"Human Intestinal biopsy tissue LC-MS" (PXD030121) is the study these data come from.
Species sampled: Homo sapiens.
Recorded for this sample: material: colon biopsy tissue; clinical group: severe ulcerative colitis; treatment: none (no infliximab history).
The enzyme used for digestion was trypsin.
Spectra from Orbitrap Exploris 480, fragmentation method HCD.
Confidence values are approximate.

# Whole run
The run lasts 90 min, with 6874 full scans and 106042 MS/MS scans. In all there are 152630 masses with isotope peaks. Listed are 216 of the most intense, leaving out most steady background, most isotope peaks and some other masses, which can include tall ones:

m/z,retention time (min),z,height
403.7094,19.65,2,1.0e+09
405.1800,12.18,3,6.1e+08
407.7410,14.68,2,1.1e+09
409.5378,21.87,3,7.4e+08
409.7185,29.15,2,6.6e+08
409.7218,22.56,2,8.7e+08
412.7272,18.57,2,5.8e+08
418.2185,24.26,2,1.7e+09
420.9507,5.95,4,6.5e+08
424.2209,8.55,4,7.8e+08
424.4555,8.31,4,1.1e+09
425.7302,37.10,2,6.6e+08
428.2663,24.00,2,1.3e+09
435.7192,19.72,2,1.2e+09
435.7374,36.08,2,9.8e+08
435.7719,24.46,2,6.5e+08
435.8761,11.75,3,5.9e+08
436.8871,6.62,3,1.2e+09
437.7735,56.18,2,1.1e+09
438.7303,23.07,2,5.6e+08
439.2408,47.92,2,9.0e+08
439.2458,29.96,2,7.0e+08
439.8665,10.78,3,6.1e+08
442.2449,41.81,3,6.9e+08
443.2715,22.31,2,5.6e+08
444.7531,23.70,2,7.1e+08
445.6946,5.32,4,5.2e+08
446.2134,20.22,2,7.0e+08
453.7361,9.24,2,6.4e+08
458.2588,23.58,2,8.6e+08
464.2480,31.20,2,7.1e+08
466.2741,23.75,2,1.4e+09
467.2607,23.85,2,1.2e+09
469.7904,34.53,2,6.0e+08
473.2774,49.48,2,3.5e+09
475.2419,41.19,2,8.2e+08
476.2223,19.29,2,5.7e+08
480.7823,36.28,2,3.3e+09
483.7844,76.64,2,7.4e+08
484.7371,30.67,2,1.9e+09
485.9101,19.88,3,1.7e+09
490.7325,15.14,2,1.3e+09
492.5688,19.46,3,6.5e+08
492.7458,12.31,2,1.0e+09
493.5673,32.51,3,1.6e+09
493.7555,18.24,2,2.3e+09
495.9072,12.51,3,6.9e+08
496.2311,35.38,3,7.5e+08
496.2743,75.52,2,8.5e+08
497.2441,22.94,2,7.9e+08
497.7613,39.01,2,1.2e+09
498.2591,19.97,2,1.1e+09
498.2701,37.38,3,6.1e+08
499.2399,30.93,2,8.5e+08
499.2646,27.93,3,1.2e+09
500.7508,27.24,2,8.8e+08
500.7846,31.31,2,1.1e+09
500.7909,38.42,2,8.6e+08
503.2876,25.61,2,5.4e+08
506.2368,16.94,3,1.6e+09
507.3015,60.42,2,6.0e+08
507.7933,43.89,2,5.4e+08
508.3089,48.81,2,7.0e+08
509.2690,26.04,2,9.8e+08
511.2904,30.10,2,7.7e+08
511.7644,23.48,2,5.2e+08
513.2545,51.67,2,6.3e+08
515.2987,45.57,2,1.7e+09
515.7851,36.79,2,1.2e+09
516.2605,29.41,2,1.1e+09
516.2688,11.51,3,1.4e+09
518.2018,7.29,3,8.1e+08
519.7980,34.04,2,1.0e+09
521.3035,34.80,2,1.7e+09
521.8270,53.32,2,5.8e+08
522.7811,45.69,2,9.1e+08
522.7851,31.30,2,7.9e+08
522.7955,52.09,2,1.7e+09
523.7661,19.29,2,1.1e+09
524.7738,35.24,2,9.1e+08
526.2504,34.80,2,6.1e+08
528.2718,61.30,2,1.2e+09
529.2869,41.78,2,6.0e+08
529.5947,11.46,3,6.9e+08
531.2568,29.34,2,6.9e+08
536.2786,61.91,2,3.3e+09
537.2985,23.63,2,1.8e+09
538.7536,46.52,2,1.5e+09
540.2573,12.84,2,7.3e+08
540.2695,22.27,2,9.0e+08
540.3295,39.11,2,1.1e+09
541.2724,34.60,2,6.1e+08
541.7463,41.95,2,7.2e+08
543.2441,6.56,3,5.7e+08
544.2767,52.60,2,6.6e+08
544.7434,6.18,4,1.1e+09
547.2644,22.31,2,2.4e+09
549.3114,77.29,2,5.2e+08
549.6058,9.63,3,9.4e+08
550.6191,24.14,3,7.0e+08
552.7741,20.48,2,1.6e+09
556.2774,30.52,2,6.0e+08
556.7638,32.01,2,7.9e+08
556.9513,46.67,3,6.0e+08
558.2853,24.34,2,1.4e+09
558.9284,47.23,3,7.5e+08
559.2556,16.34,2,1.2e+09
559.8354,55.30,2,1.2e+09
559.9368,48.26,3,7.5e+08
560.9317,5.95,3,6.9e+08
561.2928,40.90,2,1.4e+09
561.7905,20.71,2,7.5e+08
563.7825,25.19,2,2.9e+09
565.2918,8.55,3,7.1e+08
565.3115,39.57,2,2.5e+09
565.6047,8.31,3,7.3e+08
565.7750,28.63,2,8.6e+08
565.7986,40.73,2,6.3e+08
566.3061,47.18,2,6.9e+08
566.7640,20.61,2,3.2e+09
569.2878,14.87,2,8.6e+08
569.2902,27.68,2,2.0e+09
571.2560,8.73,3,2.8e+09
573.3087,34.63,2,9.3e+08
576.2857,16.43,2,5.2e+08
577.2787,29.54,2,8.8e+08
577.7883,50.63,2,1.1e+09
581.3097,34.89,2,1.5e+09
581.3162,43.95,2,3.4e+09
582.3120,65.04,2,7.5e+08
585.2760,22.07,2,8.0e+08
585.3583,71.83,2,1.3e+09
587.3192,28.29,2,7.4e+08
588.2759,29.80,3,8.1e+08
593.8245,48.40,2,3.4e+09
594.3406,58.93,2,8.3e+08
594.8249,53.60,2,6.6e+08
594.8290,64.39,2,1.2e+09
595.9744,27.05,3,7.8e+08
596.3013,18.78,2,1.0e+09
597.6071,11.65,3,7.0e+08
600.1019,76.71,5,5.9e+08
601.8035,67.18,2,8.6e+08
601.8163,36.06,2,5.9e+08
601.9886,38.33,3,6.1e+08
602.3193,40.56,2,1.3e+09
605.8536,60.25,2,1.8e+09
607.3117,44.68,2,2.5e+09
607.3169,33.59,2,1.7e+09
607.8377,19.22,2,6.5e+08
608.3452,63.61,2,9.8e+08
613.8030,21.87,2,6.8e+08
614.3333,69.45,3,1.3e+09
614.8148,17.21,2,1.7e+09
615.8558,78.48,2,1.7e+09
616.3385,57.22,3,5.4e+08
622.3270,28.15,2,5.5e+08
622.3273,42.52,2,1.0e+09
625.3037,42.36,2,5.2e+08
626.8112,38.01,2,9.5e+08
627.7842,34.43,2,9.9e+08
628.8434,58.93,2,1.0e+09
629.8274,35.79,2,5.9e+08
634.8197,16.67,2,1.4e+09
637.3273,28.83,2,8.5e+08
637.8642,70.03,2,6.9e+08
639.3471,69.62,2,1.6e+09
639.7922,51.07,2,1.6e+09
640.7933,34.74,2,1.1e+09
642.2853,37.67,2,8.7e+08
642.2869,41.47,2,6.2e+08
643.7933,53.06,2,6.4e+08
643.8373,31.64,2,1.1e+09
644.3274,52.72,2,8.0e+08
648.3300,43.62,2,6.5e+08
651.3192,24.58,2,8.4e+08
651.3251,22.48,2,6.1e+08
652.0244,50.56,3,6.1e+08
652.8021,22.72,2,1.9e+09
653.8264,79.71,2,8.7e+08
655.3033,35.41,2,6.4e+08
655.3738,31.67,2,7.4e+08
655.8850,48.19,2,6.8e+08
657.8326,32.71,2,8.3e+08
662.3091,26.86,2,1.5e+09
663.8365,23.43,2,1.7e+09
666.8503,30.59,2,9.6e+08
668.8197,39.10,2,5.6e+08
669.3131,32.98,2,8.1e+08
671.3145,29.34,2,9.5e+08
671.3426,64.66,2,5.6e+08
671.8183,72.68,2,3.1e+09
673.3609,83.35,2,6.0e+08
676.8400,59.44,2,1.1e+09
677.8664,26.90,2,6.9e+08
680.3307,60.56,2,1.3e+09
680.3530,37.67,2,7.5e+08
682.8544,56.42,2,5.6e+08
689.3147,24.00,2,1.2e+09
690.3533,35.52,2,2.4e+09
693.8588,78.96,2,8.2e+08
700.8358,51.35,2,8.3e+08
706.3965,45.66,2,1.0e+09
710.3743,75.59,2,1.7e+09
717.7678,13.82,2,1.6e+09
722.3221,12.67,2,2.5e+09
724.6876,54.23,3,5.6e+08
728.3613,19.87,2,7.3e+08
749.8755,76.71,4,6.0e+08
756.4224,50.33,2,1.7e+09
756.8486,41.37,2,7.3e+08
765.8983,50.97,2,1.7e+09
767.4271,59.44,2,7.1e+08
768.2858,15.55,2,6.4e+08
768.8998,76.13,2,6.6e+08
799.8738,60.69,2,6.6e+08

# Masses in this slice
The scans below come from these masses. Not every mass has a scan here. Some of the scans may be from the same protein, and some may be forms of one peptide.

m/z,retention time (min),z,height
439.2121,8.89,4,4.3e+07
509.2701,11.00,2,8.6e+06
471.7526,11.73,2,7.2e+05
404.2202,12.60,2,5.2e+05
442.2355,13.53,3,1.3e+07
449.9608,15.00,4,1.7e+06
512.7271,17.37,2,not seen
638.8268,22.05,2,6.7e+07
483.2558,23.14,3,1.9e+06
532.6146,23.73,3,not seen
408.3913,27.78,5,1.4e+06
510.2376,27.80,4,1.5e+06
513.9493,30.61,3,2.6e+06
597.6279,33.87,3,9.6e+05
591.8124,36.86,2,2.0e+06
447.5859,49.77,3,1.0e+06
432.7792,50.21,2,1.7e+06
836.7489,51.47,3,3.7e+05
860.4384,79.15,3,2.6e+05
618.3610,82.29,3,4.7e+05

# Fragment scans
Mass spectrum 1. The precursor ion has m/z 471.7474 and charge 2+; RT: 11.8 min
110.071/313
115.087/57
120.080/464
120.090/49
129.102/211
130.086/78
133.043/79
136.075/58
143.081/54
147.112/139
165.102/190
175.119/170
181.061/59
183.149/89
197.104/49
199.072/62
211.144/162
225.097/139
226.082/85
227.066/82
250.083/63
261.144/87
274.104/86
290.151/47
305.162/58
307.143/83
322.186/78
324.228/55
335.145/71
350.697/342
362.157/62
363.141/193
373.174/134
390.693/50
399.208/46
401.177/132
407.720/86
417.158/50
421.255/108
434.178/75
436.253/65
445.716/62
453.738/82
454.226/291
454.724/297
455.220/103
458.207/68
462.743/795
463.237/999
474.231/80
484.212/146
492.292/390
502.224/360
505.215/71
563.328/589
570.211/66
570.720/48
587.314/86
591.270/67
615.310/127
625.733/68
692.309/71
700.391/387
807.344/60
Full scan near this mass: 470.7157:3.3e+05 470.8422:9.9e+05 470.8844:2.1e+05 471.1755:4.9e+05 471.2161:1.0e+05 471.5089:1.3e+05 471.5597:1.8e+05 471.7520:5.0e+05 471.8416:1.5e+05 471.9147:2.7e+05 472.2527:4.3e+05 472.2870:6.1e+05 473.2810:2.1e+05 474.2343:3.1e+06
Matched peaks: 175.119 is y1+ +R, 322.186 is y2+ +F, 421.255 is y3+ +V, 492.292 is y4+ +A, 563.328 is y5+ +A, 700.391 is y6+ +H, 350.697 is y6++, 407.720 is y7++ +N, 305.162 is y2-NH3+, 399.208 is y7-NH3++, 225.097 is b2-H2O+, 226.082 is b2-NH3+, 362.157 is b3-H2O+, 363.141 is b3-NH3+, 434.178 is b4-NH3+, 505.215 is b5-NH3+, 462.743 is p-H2O++, 463.237 is p-NH3++, 115.087 is internal-AA-CO, 143.081 is internal-AA, 110.071 is immonium H, 120.080 is immonium F
Ranked matches:
- QNHAAVFR	confident
Source protein: Succinate dehydrogenase [ubiquinone] flavoprotein subunit, mitochondrial (SDHA, P31040)

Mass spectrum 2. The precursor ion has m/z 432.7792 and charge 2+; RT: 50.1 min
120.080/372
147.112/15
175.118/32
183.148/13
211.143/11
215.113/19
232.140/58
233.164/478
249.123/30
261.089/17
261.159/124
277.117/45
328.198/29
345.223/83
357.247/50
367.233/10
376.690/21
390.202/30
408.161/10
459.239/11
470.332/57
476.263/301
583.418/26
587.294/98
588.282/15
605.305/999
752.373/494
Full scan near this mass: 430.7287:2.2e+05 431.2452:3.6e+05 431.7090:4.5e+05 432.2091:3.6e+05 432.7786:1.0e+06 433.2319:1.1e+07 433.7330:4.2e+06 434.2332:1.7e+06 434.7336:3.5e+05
Matched peaks: 147.112 is y1+ +K, 357.247 is y3+ +PI, 470.332 is y4+ +L, 583.418 is y5+ +I
Ranked matches:
- [-18.0106]-EAVILPIK	tentative
Source protein: Vacuolar protein sorting-associated protein 4B (VPS4B, O75351) (or a close relative), if the peptide is right

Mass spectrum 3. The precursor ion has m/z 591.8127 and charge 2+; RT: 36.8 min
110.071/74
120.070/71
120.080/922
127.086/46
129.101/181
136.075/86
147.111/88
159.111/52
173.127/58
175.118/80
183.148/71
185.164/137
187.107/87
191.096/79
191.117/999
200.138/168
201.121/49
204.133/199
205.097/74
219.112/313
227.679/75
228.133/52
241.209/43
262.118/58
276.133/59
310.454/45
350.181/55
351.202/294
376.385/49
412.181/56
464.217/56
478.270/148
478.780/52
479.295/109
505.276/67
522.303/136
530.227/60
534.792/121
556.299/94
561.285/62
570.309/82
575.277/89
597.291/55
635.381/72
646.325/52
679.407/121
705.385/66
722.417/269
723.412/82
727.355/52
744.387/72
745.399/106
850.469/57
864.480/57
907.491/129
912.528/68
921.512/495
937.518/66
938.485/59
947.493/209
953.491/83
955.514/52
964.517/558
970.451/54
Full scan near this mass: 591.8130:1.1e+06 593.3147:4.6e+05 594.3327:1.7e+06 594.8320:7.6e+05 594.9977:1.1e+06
Matched peaks: 147.111 is y1+ +K, 204.133 is y2+ +G, 351.202 is y3+ +F, 522.303 is y4+ +K[+43.0058], 635.381 is y5+ +L, 722.417 is y6+ +S, 850.469 is y7+ +Q, 907.491 is y8+ +G, 964.517 is y9+ +G, 556.299 is y10++ +F, 219.112 is b2+ +AF, 276.133 is b3+ +G, 129.101 is y1-H2O+, 187.107 is y2-NH3+, 505.276 is y4-NH3+, 705.385 is y6-NH3+, 947.493 is y9-NH3+, 530.227 is b6-H2O+, 191.117 is a2+, 173.127 is internal-SL-CO, 201.121 is internal-SL, 205.097 is internal-FG, 262.118 is internal-FGG, 120.080 is immonium F
Ranked matches:
- AFGGQSLK[+43.0058]FGK	fairly confident
Source protein: Succinate dehydrogenase [ubiquinone] flavoprotein subunit, mitochondrial (SDHA, P31040)

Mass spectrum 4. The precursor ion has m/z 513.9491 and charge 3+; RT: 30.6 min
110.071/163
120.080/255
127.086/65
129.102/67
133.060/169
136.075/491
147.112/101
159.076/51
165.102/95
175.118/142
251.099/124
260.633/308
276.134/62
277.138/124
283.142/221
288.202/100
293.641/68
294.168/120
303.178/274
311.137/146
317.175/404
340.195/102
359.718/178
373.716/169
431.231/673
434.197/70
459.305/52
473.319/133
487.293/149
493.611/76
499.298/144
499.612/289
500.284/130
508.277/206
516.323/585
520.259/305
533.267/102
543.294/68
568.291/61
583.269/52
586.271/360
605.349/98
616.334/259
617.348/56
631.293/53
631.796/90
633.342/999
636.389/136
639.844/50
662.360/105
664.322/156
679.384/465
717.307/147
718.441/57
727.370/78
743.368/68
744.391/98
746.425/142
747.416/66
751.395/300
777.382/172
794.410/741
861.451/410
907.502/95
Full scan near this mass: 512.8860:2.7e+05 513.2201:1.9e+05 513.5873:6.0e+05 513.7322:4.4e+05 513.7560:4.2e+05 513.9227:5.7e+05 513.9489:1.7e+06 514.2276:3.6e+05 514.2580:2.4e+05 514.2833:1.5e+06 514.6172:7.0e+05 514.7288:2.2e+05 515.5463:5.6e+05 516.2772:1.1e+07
Matched peaks: 175.118 is y1+ +R, 288.202 is y2+ +L, 459.305 is y3+ +K[+43.0058], 516.323 is y4+ +G, 679.384 is y5+ +Y, 340.195 is y5++, 794.410 is y6+ +D, 907.502 is y7+ +I, 294.168 is b2+ +HR, 520.259 is b4+ +PE, 260.633 is b4++, 633.342 is b5+ +L, 317.175 is b5++, 746.425 is b6+ +I, 373.716 is b6++, 861.451 is b7+ +D, 431.231 is b7++, 499.298 is y4-NH3+, 662.360 is y5-NH3+, 777.382 is y6-NH3+, 277.138 is b2-NH3+, 605.349 is a5+, 508.277 is p-NH3+++, 568.291 is internal-PELID, 110.071 is immonium H, 136.075 is immonium Y
Ranked matches:
- HRPELIDYGK[+43.0058]LR	fairly confident
Source protein: Alpha-actinin-1 (ACTN1, P12814)

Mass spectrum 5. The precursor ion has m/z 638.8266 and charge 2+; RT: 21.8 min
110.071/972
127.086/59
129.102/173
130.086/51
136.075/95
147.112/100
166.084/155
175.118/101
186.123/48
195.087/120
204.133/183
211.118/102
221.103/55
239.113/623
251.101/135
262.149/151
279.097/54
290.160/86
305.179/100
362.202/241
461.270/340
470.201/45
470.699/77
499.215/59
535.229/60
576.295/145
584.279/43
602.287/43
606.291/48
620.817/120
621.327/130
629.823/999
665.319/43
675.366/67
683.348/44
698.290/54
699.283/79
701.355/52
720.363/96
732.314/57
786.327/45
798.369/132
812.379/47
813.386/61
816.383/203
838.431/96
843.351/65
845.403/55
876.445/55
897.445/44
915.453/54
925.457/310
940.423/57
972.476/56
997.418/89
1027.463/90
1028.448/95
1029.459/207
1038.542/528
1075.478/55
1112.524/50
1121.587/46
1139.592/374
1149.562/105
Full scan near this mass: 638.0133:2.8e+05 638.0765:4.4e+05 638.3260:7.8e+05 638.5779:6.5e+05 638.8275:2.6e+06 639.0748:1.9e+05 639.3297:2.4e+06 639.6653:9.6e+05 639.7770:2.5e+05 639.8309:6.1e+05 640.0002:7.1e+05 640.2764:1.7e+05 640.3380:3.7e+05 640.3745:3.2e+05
Matched peaks: 147.112 is y1+ +K, 204.133 is y2+ +G, 305.179 is y3+ +T, 362.202 is y4+ +G, 461.270 is y5+ +V, 576.295 is y6+ +D, 675.366 is y7+ +V, 838.431 is y8+ +Y, 925.457 is y9+ +S, 1038.542 is y10+ +L, 1139.592 is y11+ +T, 239.113 is b2+ +HT, 602.287 is b5+ +LSY, 701.355 is b6+ +V, 816.383 is b7+ +D, 915.453 is b8+ +V, 972.476 is b9+ +G, 129.102 is y1-H2O+, 130.086 is y1-NH3+, 186.123 is y2-H2O+, 1121.587 is y11-H2O+, 221.103 is b2-H2O+, 584.279 is b5-H2O+, 683.348 is b6-H2O+, 798.369 is b7-H2O+, 897.445 is b8-H2O+, 1112.524 is b11-H2O+, 211.118 is a2+, 629.823 is p-H2O++, 251.101 is internal-SY, 110.071 is immonium H, 136.075 is immonium Y
Ranked matches:
- HTLSYVDVGTGK	confident
Source protein: Succinate dehydrogenase [ubiquinone] flavoprotein subunit, mitochondrial (SDHA, P31040)

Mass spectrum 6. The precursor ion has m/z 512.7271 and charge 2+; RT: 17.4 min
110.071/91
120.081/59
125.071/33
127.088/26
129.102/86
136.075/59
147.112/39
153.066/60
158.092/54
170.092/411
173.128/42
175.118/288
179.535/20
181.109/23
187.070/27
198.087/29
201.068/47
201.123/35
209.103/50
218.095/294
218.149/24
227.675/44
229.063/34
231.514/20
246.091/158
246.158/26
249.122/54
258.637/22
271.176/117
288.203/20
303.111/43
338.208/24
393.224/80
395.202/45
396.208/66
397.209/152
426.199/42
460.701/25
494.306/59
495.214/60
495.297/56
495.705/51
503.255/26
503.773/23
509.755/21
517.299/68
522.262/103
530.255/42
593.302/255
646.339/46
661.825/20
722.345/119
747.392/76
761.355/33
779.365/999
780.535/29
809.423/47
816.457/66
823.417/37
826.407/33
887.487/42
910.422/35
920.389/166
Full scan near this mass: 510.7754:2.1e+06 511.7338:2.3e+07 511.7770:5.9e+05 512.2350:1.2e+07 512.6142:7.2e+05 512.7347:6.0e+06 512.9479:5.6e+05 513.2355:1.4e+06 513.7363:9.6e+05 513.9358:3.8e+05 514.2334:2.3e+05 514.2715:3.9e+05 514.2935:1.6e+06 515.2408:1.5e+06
Matched peaks: 175.118 is y1+ +R, 246.158 is y2+ +A, 393.224 is y3+ +F, 522.262 is y4+ +E, 593.302 is y5+ +A, 722.345 is y6+ +E, 779.365 is y7+ +G, 246.091 is b2+ +NM, 303.111 is b3+ +G, 158.092 is y1-NH3+, 761.355 is y7-H2O+, 229.063 is b2-NH3+, 218.095 is a2+, 187.070 is internal-GE, 120.081 is immonium F
Ranked matches:
- NMGEAEFAR	confident
Source protein: a variant or close relative of Alpha-actinin-1 (ACTN1, P12814)

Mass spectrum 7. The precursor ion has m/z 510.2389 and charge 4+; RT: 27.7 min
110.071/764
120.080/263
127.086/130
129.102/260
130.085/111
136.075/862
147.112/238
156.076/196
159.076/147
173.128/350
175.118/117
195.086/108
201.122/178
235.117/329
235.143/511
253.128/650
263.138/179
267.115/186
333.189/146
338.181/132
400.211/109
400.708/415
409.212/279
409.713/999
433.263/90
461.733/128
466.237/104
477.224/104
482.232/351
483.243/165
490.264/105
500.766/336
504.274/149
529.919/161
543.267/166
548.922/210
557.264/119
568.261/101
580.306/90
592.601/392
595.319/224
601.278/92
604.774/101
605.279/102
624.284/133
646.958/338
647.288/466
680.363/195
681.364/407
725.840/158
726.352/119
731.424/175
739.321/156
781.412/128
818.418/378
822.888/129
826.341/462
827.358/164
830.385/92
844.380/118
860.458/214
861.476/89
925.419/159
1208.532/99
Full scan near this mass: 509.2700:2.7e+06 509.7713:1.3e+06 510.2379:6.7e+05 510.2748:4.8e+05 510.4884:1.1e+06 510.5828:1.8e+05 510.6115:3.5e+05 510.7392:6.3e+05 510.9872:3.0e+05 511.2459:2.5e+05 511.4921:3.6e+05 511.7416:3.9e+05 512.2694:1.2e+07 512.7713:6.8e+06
Matched peaks: 156.076 is y1+ +H, 253.128 is y2+ +P, 477.224 is y4+ +SH, 624.284 is y5+ +F, 739.321 is y6+ +D, 826.341 is y7+ +S, 925.419 is y8+ +V, 1208.532 is y10+ +PW, 604.774 is y10++, 725.840 is y13++ +GGK, 529.919 is y14+++ +H, 822.888 is y15++ +G, 548.922 is y15+++, 592.601 is y16+++ +M, 646.958 is y17+++ +Y, 263.138 is b2+ +VY, 830.385 is b8+, 557.264 is b10++ +PW, 235.117 is y2-H2O+, 235.143 is a2+, 195.086 is internal-GH, 110.071 is immonium H, 120.080 is immonium F, 136.075 is immonium Y, 605.279 is y10++ M+1, 647.288 is y17+++ M+1
Ranked matches:
- VYMGHGGKPWVSDFSHPH	confident
Source protein: Cytosolic non-specific dipeptidase (CNDP2, Q96KP4)

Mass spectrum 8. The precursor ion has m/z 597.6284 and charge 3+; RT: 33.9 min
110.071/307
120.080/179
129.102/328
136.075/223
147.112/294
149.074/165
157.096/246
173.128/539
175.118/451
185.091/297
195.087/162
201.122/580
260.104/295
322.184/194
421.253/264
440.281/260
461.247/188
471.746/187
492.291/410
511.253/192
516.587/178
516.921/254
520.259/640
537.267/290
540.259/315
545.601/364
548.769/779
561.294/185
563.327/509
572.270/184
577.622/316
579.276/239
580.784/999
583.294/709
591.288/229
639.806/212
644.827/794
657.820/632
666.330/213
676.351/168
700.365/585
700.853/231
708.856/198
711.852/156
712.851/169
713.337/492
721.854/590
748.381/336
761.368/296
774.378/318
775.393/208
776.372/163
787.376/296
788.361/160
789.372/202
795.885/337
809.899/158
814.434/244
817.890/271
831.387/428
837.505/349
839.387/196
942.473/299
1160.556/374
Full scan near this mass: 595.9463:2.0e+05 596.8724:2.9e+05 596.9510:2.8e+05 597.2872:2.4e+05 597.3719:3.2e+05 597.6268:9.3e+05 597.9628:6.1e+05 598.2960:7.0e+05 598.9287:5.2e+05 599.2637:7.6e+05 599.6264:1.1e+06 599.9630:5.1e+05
Against scan 1, the neutral mass is about 848.38 Da heavier. The peaks in common include scan 1's y1+, y2+, y3+, y4+ and y5+.
Matched peaks: 175.118 is y1+ +R, 322.184 is y2+ +F, 421.253 is y3+ +V, 492.291 is y4+ +A, 563.327 is y5+ +A, 814.434 is y7+ +NH, 942.473 is y8+ +Q, 471.746 is y8++, 537.267 is y9++ +M, 1160.556 is y10+ +S, 580.784 is y10++, 666.330 is y11++ +K[+43.0058], 795.885 is y13++ +MQ, 839.387 is y14++ +S, 201.122 is b2+ +LS, 572.270 is y10-NH3++, 657.820 is y11-NH3++, 721.854 is y12-NH3++, 787.376 is y13-NH3++, 831.387 is b7-H2O+, 173.128 is a2+, 260.104 is internal-MQ, 110.071 is immonium H, 120.080 is immonium F
Ranked matches:
- LSMQK[+43.0058]SMQNHAAVFR	leaning
- [+43.0058]-LSMQKSMQNHAAVFR	doubtful
Localization is not certain.
Source protein: Succinate dehydrogenase [ubiquinone] flavoprotein subunit, mitochondrial (SDHA, P31040)

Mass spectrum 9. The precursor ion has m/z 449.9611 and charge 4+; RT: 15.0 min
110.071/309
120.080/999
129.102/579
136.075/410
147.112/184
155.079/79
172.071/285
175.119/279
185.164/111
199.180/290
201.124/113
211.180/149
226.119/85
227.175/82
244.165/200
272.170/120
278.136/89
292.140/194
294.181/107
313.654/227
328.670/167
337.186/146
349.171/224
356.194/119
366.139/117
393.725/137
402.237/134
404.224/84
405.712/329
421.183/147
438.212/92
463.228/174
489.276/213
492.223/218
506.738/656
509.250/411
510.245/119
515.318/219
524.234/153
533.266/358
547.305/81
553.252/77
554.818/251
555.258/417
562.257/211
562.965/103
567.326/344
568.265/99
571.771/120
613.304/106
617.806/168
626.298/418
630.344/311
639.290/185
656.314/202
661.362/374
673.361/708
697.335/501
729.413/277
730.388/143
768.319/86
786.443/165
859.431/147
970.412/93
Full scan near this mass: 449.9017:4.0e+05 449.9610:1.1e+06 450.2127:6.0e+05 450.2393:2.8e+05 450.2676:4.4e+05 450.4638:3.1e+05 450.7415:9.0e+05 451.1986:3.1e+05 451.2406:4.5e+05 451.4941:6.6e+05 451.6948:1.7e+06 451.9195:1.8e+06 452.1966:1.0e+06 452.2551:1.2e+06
Matched peaks: 175.119 is y1+ +R, 555.258 is y4+ +HQD, 278.136 is y4++, 626.298 is y5+ +A, 313.654 is y5++, 697.335 is y6+ +A, 349.171 is y6++, 405.712 is y7++ +L, 463.228 is y8++ +D, 506.738 is y9++ +S, 438.212 is b3+ +K[+43.0058]HE, 509.250 is b4+ +A, 656.314 is b5+ +F, 562.257 is y10-H2O++, 292.140 is b2-NH3+, 421.183 is b3-NH3+, 492.223 is b4-NH3+, 639.290 is b5-NH3+, 768.319 is b6-NH3+, 110.071 is immonium H, 120.080 is immonium F
Ranked matches:
- K[+43.0058]HEAFESDLAAHQDR	leaning
- [+43.0058]-KHEAFESDLAAHQDR	doubtful
Localization is not certain.
Source protein: Alpha-actinin-1 (ACTN1, P12814) (or a close relative)

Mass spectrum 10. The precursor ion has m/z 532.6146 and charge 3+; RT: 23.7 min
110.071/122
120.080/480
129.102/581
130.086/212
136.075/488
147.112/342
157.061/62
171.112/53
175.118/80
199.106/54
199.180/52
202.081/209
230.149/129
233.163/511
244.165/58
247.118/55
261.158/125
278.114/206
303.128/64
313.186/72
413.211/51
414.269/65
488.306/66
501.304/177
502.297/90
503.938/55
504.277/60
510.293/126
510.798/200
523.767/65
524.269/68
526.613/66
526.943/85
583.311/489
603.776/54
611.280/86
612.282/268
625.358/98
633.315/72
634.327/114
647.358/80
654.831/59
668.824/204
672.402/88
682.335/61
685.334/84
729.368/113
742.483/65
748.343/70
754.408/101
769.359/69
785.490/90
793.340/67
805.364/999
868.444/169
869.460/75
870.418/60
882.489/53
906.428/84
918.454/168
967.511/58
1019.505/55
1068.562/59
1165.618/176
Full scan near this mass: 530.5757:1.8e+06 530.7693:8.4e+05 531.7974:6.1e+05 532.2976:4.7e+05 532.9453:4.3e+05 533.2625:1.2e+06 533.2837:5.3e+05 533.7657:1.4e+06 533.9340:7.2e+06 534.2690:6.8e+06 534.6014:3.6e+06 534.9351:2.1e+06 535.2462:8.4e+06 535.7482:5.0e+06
Matched peaks: 147.112 is y1+ +K, 488.306 is y4+ +DLL, 625.358 is y5+ +H, 313.186 is y5++, 754.408 is y6+ +E, 868.444 is y7+ +N, 967.511 is y8+ +V, 1068.562 is y9+ +T, 1165.618 is y10+ +P, 583.311 is y10++, 647.358 is y11++ +K, 202.081 is b2+ +SN, 303.128 is b3+ +T, 612.282 is b11++, 668.824 is b12++ +L, 129.102 is y1-H2O+, 130.086 is y1-NH3+, 413.211 is b4-H2O+, 526.613 is p-H2O+++, 526.943 is p-NH3+++, 110.071 is immonium H
Ranked matches:
- SNTKPTVNEHDLLK	confident
Source protein: Vacuolar protein sorting-associated protein 4B (VPS4B, O75351)

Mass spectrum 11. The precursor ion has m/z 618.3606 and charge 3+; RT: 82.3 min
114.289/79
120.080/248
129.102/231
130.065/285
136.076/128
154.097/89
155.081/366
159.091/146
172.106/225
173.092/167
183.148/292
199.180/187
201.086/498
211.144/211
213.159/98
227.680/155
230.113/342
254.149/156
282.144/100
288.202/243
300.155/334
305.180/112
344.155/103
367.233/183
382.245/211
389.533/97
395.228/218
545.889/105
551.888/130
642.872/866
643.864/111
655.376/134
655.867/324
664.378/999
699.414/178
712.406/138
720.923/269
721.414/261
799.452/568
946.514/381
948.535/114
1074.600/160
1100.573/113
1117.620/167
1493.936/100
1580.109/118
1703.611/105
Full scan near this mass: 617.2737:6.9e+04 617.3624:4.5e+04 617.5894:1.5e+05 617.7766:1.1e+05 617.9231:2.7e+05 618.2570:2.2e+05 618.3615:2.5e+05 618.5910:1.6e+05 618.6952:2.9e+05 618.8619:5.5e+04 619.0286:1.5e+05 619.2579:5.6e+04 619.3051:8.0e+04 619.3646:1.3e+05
Matched peaks: 305.180 is y3+ +TGK, 799.452 is y7+, 946.514 is y8+ +F, 1117.620 is y9+ +K[+43.0058], 664.378 is y11++ +PI, 720.923 is y12++ +L, 201.086 is b2+ +EA, 300.155 is b3+ +V, 129.102 is y1-H2O+, 1100.573 is y9-NH3+, 655.376 is y11-H2O++, 655.867 is y11-NH3++, 712.406 is y12-NH3++, 282.144 is b3-H2O+, 395.228 is b4-H2O+, 173.092 is a2+, 183.148 is internal-LP-CO, 211.144 is internal-LP, 213.159 is internal-VI, 382.245 is internal-PIK[+43.0058], 120.080 is immonium F
Ranked matches:
- EAVILPIK[+43.0058]FPHLFTGK	fairly confident
Source protein: Vacuolar protein sorting-associated protein 4B (VPS4B, O75351) (or a close relative)

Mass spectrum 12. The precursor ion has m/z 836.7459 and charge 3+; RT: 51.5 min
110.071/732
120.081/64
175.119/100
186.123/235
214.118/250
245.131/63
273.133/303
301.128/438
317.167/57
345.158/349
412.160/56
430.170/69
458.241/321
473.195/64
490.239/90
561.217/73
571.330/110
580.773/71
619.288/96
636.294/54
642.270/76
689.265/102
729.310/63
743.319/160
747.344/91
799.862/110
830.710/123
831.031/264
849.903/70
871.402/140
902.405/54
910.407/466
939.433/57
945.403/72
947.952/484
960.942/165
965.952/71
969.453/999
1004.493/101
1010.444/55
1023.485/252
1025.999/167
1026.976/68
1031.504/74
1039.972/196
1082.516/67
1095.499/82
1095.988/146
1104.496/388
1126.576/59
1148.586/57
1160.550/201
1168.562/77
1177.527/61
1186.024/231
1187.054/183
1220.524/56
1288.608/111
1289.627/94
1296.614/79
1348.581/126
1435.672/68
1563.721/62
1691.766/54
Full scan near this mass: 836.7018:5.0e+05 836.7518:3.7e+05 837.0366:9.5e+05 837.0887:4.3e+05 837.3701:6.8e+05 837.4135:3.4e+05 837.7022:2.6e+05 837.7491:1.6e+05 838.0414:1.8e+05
Matched peaks: 175.119 is y1+ +R, 1031.504 is y8+, 1168.562 is y9+ +H, 871.402 is y16++, 969.453 is y18++ +PV, 1025.999 is y19++ +L, 214.118 is b2+ +NV, 345.158 is b3+ +M, 458.241 is b4+ +L, 571.330 is b5+ +L, 960.942 is y18-NH3++, 186.123 is a2+, 317.167 is a3+, 110.071 is immonium H
Ranked matches:
- NVMLLPVGSADDGAHSQNEK[+43.0058]LNR	doubtful
Source protein: Cytosolic non-specific dipeptidase (CNDP2, Q96KP4), if the peptide is right

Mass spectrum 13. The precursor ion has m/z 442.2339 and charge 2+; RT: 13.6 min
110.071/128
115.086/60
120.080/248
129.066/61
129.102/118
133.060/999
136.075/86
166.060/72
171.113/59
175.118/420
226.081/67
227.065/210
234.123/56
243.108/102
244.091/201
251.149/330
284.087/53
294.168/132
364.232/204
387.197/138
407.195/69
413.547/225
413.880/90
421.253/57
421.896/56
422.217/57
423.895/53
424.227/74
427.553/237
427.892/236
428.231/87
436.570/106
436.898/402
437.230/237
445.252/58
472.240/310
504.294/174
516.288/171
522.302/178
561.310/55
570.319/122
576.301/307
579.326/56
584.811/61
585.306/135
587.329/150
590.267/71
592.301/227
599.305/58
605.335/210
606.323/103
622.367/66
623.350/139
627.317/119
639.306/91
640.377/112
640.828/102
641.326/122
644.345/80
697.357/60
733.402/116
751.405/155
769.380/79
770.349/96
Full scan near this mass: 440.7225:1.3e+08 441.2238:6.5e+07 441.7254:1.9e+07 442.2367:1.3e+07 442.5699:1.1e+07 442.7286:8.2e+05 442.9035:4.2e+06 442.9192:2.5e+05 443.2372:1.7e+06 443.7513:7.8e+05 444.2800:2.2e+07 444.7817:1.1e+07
Matched peaks: 133.060 is y1+ +N, 251.149 is b2+ +LH, 364.232 is b3+ +L, 421.253 is b4+ +G, 522.302 is b5+ +T, 623.350 is b6+ +T, 751.405 is b7+ +Q, 243.108 is y2-H2O+, 244.091 is y2-NH3+, 504.294 is b5-H2O+, 605.335 is b6-H2O+, 733.402 is b7-H2O+, 110.071 is immonium H
Ranked matches:
- LHLGTTQN	confident
Source protein: Vacuolar protein sorting-associated protein 4B (VPS4B, O75351)

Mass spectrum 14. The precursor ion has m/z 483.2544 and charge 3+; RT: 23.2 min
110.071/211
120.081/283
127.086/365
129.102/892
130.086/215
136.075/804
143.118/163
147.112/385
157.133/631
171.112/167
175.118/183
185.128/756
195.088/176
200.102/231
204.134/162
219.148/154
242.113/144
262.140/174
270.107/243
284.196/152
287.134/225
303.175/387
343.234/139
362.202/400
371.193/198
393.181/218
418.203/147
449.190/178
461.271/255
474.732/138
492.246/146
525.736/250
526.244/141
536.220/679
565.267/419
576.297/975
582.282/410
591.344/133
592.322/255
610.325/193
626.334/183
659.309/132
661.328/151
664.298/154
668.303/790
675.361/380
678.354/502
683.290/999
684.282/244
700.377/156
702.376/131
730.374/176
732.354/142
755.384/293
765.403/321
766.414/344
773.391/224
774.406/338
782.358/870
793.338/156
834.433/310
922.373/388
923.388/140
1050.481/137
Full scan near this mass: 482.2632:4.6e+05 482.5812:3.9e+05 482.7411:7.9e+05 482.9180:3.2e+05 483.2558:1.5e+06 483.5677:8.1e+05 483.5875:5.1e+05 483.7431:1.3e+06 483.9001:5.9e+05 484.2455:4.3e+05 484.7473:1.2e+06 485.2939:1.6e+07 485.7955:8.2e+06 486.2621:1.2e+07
Compared with scan 5, the neutral mass is about 171.10 Da heavier. Shared peaks include that scan's y1+, y2+, y4+, y5+, y6+ and y7+. Shifted by that mass: that scan's b5+ to 773.391 (b6+ here).
Matched peaks: 147.112 is y1+ +K, 204.134 is y2+ +G, 362.202 is y4+ +GT, 461.271 is y5+ +V, 576.297 is y6+ +D, 675.361 is y7+ +V, 610.325 is b5+, 773.391 is b6+ +Y, 129.102 is y1-H2O+, 130.086 is y1-NH3+, 592.322 is b5-H2O+, 755.384 is b6-H2O+, 371.193 is internal-VDVG, 110.071 is immonium H, 136.075 is immonium Y
Ranked matches:
- K[+43.0058]HTLSYVDVGTGK	fairly confident
Source protein: Succinate dehydrogenase [ubiquinone] flavoprotein subunit, mitochondrial (SDHA, P31040)

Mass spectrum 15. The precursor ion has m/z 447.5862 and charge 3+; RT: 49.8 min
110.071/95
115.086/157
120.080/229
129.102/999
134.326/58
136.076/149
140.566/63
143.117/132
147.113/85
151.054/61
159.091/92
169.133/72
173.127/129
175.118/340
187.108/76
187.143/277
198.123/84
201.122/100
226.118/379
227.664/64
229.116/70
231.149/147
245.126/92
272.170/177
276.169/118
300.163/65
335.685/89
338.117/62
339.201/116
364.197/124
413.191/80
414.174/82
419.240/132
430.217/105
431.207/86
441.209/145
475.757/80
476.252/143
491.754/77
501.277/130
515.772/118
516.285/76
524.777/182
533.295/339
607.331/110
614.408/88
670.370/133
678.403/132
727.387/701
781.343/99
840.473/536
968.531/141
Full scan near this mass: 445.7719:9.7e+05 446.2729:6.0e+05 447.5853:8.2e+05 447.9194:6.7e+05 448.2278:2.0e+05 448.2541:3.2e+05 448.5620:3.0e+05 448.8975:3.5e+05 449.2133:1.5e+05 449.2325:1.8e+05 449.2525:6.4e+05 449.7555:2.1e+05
Matched peaks: 175.118 is y1+ +R, 272.170 is y2+ +P, 419.240 is y3+ +F, 516.285 is y4+ +P, 300.163 is y5++ +T[-18.0106], 670.370 is y6+ +A, 335.685 is y6++, 727.387 is y7+ +G, 364.197 is y7++, 840.473 is y8+ +L, 968.531 is y9+ +Q, 533.295 is y10++ +P, 276.169 is b2+ +KF, 501.277 is b4+ +PQ, 475.757 is y9-H2O++, 476.252 is y9-NH3++, 524.777 is y10-NH3++, 198.123 is internal-PQ-CO, 226.118 is internal-PQ, 245.126 is internal-FP, 339.201 is internal-PQL, 120.080 is immonium F
Ranked matches:
- KFPQLGAT[-18.0106]PFPR	fairly confident
Source protein: PML-RARA-regulated adapter molecule 1 (PRAM1, Q96QH2)

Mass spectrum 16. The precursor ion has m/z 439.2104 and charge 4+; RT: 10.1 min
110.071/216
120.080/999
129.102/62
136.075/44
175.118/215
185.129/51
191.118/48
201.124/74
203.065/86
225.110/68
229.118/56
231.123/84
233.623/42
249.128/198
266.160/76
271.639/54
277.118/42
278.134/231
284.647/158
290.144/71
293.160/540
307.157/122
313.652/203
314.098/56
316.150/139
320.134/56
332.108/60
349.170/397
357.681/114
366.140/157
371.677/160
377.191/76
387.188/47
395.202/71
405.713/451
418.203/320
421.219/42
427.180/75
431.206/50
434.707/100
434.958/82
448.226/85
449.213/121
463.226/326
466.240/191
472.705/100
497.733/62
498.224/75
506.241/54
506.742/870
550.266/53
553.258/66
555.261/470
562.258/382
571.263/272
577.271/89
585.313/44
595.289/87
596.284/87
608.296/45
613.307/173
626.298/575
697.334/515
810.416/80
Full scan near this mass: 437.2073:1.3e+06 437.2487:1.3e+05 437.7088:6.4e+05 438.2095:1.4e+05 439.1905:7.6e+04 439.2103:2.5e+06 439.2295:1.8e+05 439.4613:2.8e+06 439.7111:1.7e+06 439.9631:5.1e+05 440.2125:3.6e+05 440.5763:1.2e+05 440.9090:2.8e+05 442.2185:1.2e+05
Matched peaks: 175.118 is y1+ +R, 290.144 is y2+ +D, 418.203 is y3+ +Q, 555.261 is y4+ +H, 278.134 is y4++, 626.298 is y5+ +A, 313.652 is y5++, 697.334 is y6+ +A, 349.170 is y6++, 810.416 is y7+ +L, 405.713 is y7++, 463.226 is y8++ +D, 506.742 is y9++ +S, 571.263 is y10++ +E, 266.160 is b2+ +KH, 395.202 is b3+ +E, 466.240 is b4+ +A, 233.623 is b4++, 613.307 is b5+ +F, 307.157 is b5++, 371.677 is b6++ +E, 472.705 is b8++ +SD, 497.733 is y9-H2O++, 498.224 is y9-NH3++, 562.258 is y10-H2O++, 377.191 is b3-H2O+, 448.226 is b4-H2O+, 449.213 is b4-NH3+, 225.110 is b4-NH3++, 596.284 is b5-NH3+, 585.313 is a5+, 434.707 is p-H2O++++, 434.958 is p-NH3++++, 185.129 is internal-LA, 201.124 is internal-DL-CO, 203.065 is internal-SD, 229.118 is internal-DL, 277.118 is internal-FE, 314.098 is internal-ESD-H2O, 316.150 is internal-SDL, 332.108 is internal-ESD, 387.188 is internal-SDLA, 110.071 is immonium H, 120.080 is immonium F
Ranked matches:
- KHEAFESDLAAHQDR	confident
Source protein: Alpha-actinin-1 (ACTN1, P12814) (or a close relative)

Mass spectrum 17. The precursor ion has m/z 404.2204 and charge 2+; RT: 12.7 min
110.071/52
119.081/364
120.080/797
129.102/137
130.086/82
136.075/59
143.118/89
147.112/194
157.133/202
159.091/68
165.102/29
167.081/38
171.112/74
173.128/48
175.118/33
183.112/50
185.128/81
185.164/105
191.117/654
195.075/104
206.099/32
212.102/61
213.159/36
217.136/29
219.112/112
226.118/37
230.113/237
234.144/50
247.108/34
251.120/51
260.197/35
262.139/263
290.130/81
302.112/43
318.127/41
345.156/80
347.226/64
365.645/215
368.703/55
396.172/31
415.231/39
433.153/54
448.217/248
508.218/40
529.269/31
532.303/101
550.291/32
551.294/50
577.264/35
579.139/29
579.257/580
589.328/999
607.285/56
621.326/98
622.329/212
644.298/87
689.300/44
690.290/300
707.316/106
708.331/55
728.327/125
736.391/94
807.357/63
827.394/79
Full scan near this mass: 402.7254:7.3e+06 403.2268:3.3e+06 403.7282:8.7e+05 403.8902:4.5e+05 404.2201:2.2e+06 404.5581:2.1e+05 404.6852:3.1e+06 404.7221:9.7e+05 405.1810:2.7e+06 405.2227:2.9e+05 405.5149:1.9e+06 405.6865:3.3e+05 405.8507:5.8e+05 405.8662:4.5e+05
Relative to scan 3, this peptide measures about 375.18 Da lighter. Recurring here: scan 3's b2+ and y1+. Shifted by that mass, divided by the ion's charge: that scan's y5+ to 260.197 (y2+ here), y6+ to 347.226 (y3+ here), y8+ to 532.303 (y5+ here), y9+ to 589.328 (y6+ here), y10++ to 368.703 (y7++ here).
Matched peaks: 147.112 is y1+ +K, 260.197 is y2+ +L, 347.226 is y3+ +S, 532.303 is y5+ +GQ, 589.328 is y6+ +G, 736.391 is y7+ +F, 368.703 is y7++, 219.112 is b2+ +AF, 129.102 is y1-H2O+, 130.086 is y1-NH3+, 644.298 is b7-NH3+, 191.117 is a2+, 120.080 is immonium F
Ranked matches:
- AFGGQSLK	confident
Source protein: Succinate dehydrogenase [ubiquinone] flavoprotein subunit, mitochondrial (SDHA, P31040)

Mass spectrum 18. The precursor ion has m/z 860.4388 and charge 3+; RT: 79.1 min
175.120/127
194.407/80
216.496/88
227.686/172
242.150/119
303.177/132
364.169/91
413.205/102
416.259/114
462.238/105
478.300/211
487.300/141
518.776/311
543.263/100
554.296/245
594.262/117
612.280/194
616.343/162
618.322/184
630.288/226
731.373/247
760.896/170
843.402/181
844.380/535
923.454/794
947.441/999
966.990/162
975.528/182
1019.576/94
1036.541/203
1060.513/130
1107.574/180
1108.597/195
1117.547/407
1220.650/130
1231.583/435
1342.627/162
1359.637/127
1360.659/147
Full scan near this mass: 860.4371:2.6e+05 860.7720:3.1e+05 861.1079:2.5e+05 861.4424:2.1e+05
Matched peaks: 175.120 is y1+ +R, 303.177 is y2+ +Q, 416.259 is y3+ +L, 487.300 is y4+ +A, 616.343 is y5+ +E, 731.373 is y6+ +D, 947.441 is y8+ +SE, 1060.513 is y9+ +L, 1117.547 is y10+ +G, 1231.583 is y11+ +N, 1359.637 is y12+ +Q, 975.528 is y18++, 630.288 is b6+, 923.454 is b9+ +PPV, 1036.541 is b10+ +I, 1107.574 is b11+ +A, 1220.650 is b12+ +L, 1342.627 is y12-NH3+, 966.990 is y18-NH3++, 612.280 is b6-H2O+, 242.150 is internal-LQ, 478.300 is internal-PPVIA
Ranked matches:
- SPSWTAPPVIALQNGLSEDEALQR	confident
Source protein: AN1-type zinc finger protein 2B (ZFAND2B, Q8WV99)

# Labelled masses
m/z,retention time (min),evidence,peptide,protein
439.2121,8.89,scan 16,KHEAFESDLAAHQDR,ACTN1 (or a close relative)
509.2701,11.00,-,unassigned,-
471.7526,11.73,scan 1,QNHAAVFR,SDHA
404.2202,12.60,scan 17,AFGGQSLK,SDHA
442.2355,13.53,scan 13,LHLGTTQN,VPS4B
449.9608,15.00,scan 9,K[+43.0058]HEAFESDLAAHQDR (site uncertain),ACTN1 (or a close relative)
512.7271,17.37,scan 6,NMGEAEFAR,a variant or close relative of ACTN1
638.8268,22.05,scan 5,HTLSYVDVGTGK,SDHA
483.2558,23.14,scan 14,K[+43.0058]HTLSYVDVGTGK,SDHA
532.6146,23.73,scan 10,SNTKPTVNEHDLLK,VPS4B
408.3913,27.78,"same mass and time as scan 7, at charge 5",VYMGHGGKPWVSDFSHPH,CNDP2
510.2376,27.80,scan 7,VYMGHGGKPWVSDFSHPH,CNDP2
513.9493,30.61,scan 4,HRPELIDYGK[+43.0058]LR,ACTN1
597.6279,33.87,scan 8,LSMQK[+43.0058]SMQNHAAVFR (site uncertain),SDHA
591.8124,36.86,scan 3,AFGGQSLK[+43.0058]FGK,SDHA
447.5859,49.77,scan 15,KFPQLGAT[-18.0106]PFPR,PRAM1
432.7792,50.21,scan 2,[-18.0106]-EAVILPIK (only a guess),"VPS4B (or a close relative), if the peptide is right"
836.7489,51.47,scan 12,NVMLLPVGSADDGAHSQNEK[+43.0058]LNR (only a guess),"CNDP2, if the peptide is right"
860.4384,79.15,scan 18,SPSWTAPPVIALQNGLSEDEALQR,ZFAND2B
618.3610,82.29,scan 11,EAVILPIK[+43.0058]FPHLFTGK,VPS4B (or a close relative)

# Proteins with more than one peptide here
- Scans 1, 3, 5, 8, 14 and 17: 6 peptides of Succinate dehydrogenase [ubiquinone] flavoprotein subunit, mitochondrial (SDHA, P31040). These scans cover residues 172-182, 513-527 and 624-636 of its 664 residues.
- Scans 4, 6, 9 and 16: 3 peptides of Alpha-actinin-1 (ACTN1, P12814) or of its close relatives.
- Scans 10, 11 and 13: 3 peptides of Vacuolar protein sorting-associated protein 4B (VPS4B, O75351). These scans cover residues 148-163, 312-319 and 419-432 of its 444 residues. 1 of the peptides could also come from a close relative. Scan 2 may belong here too.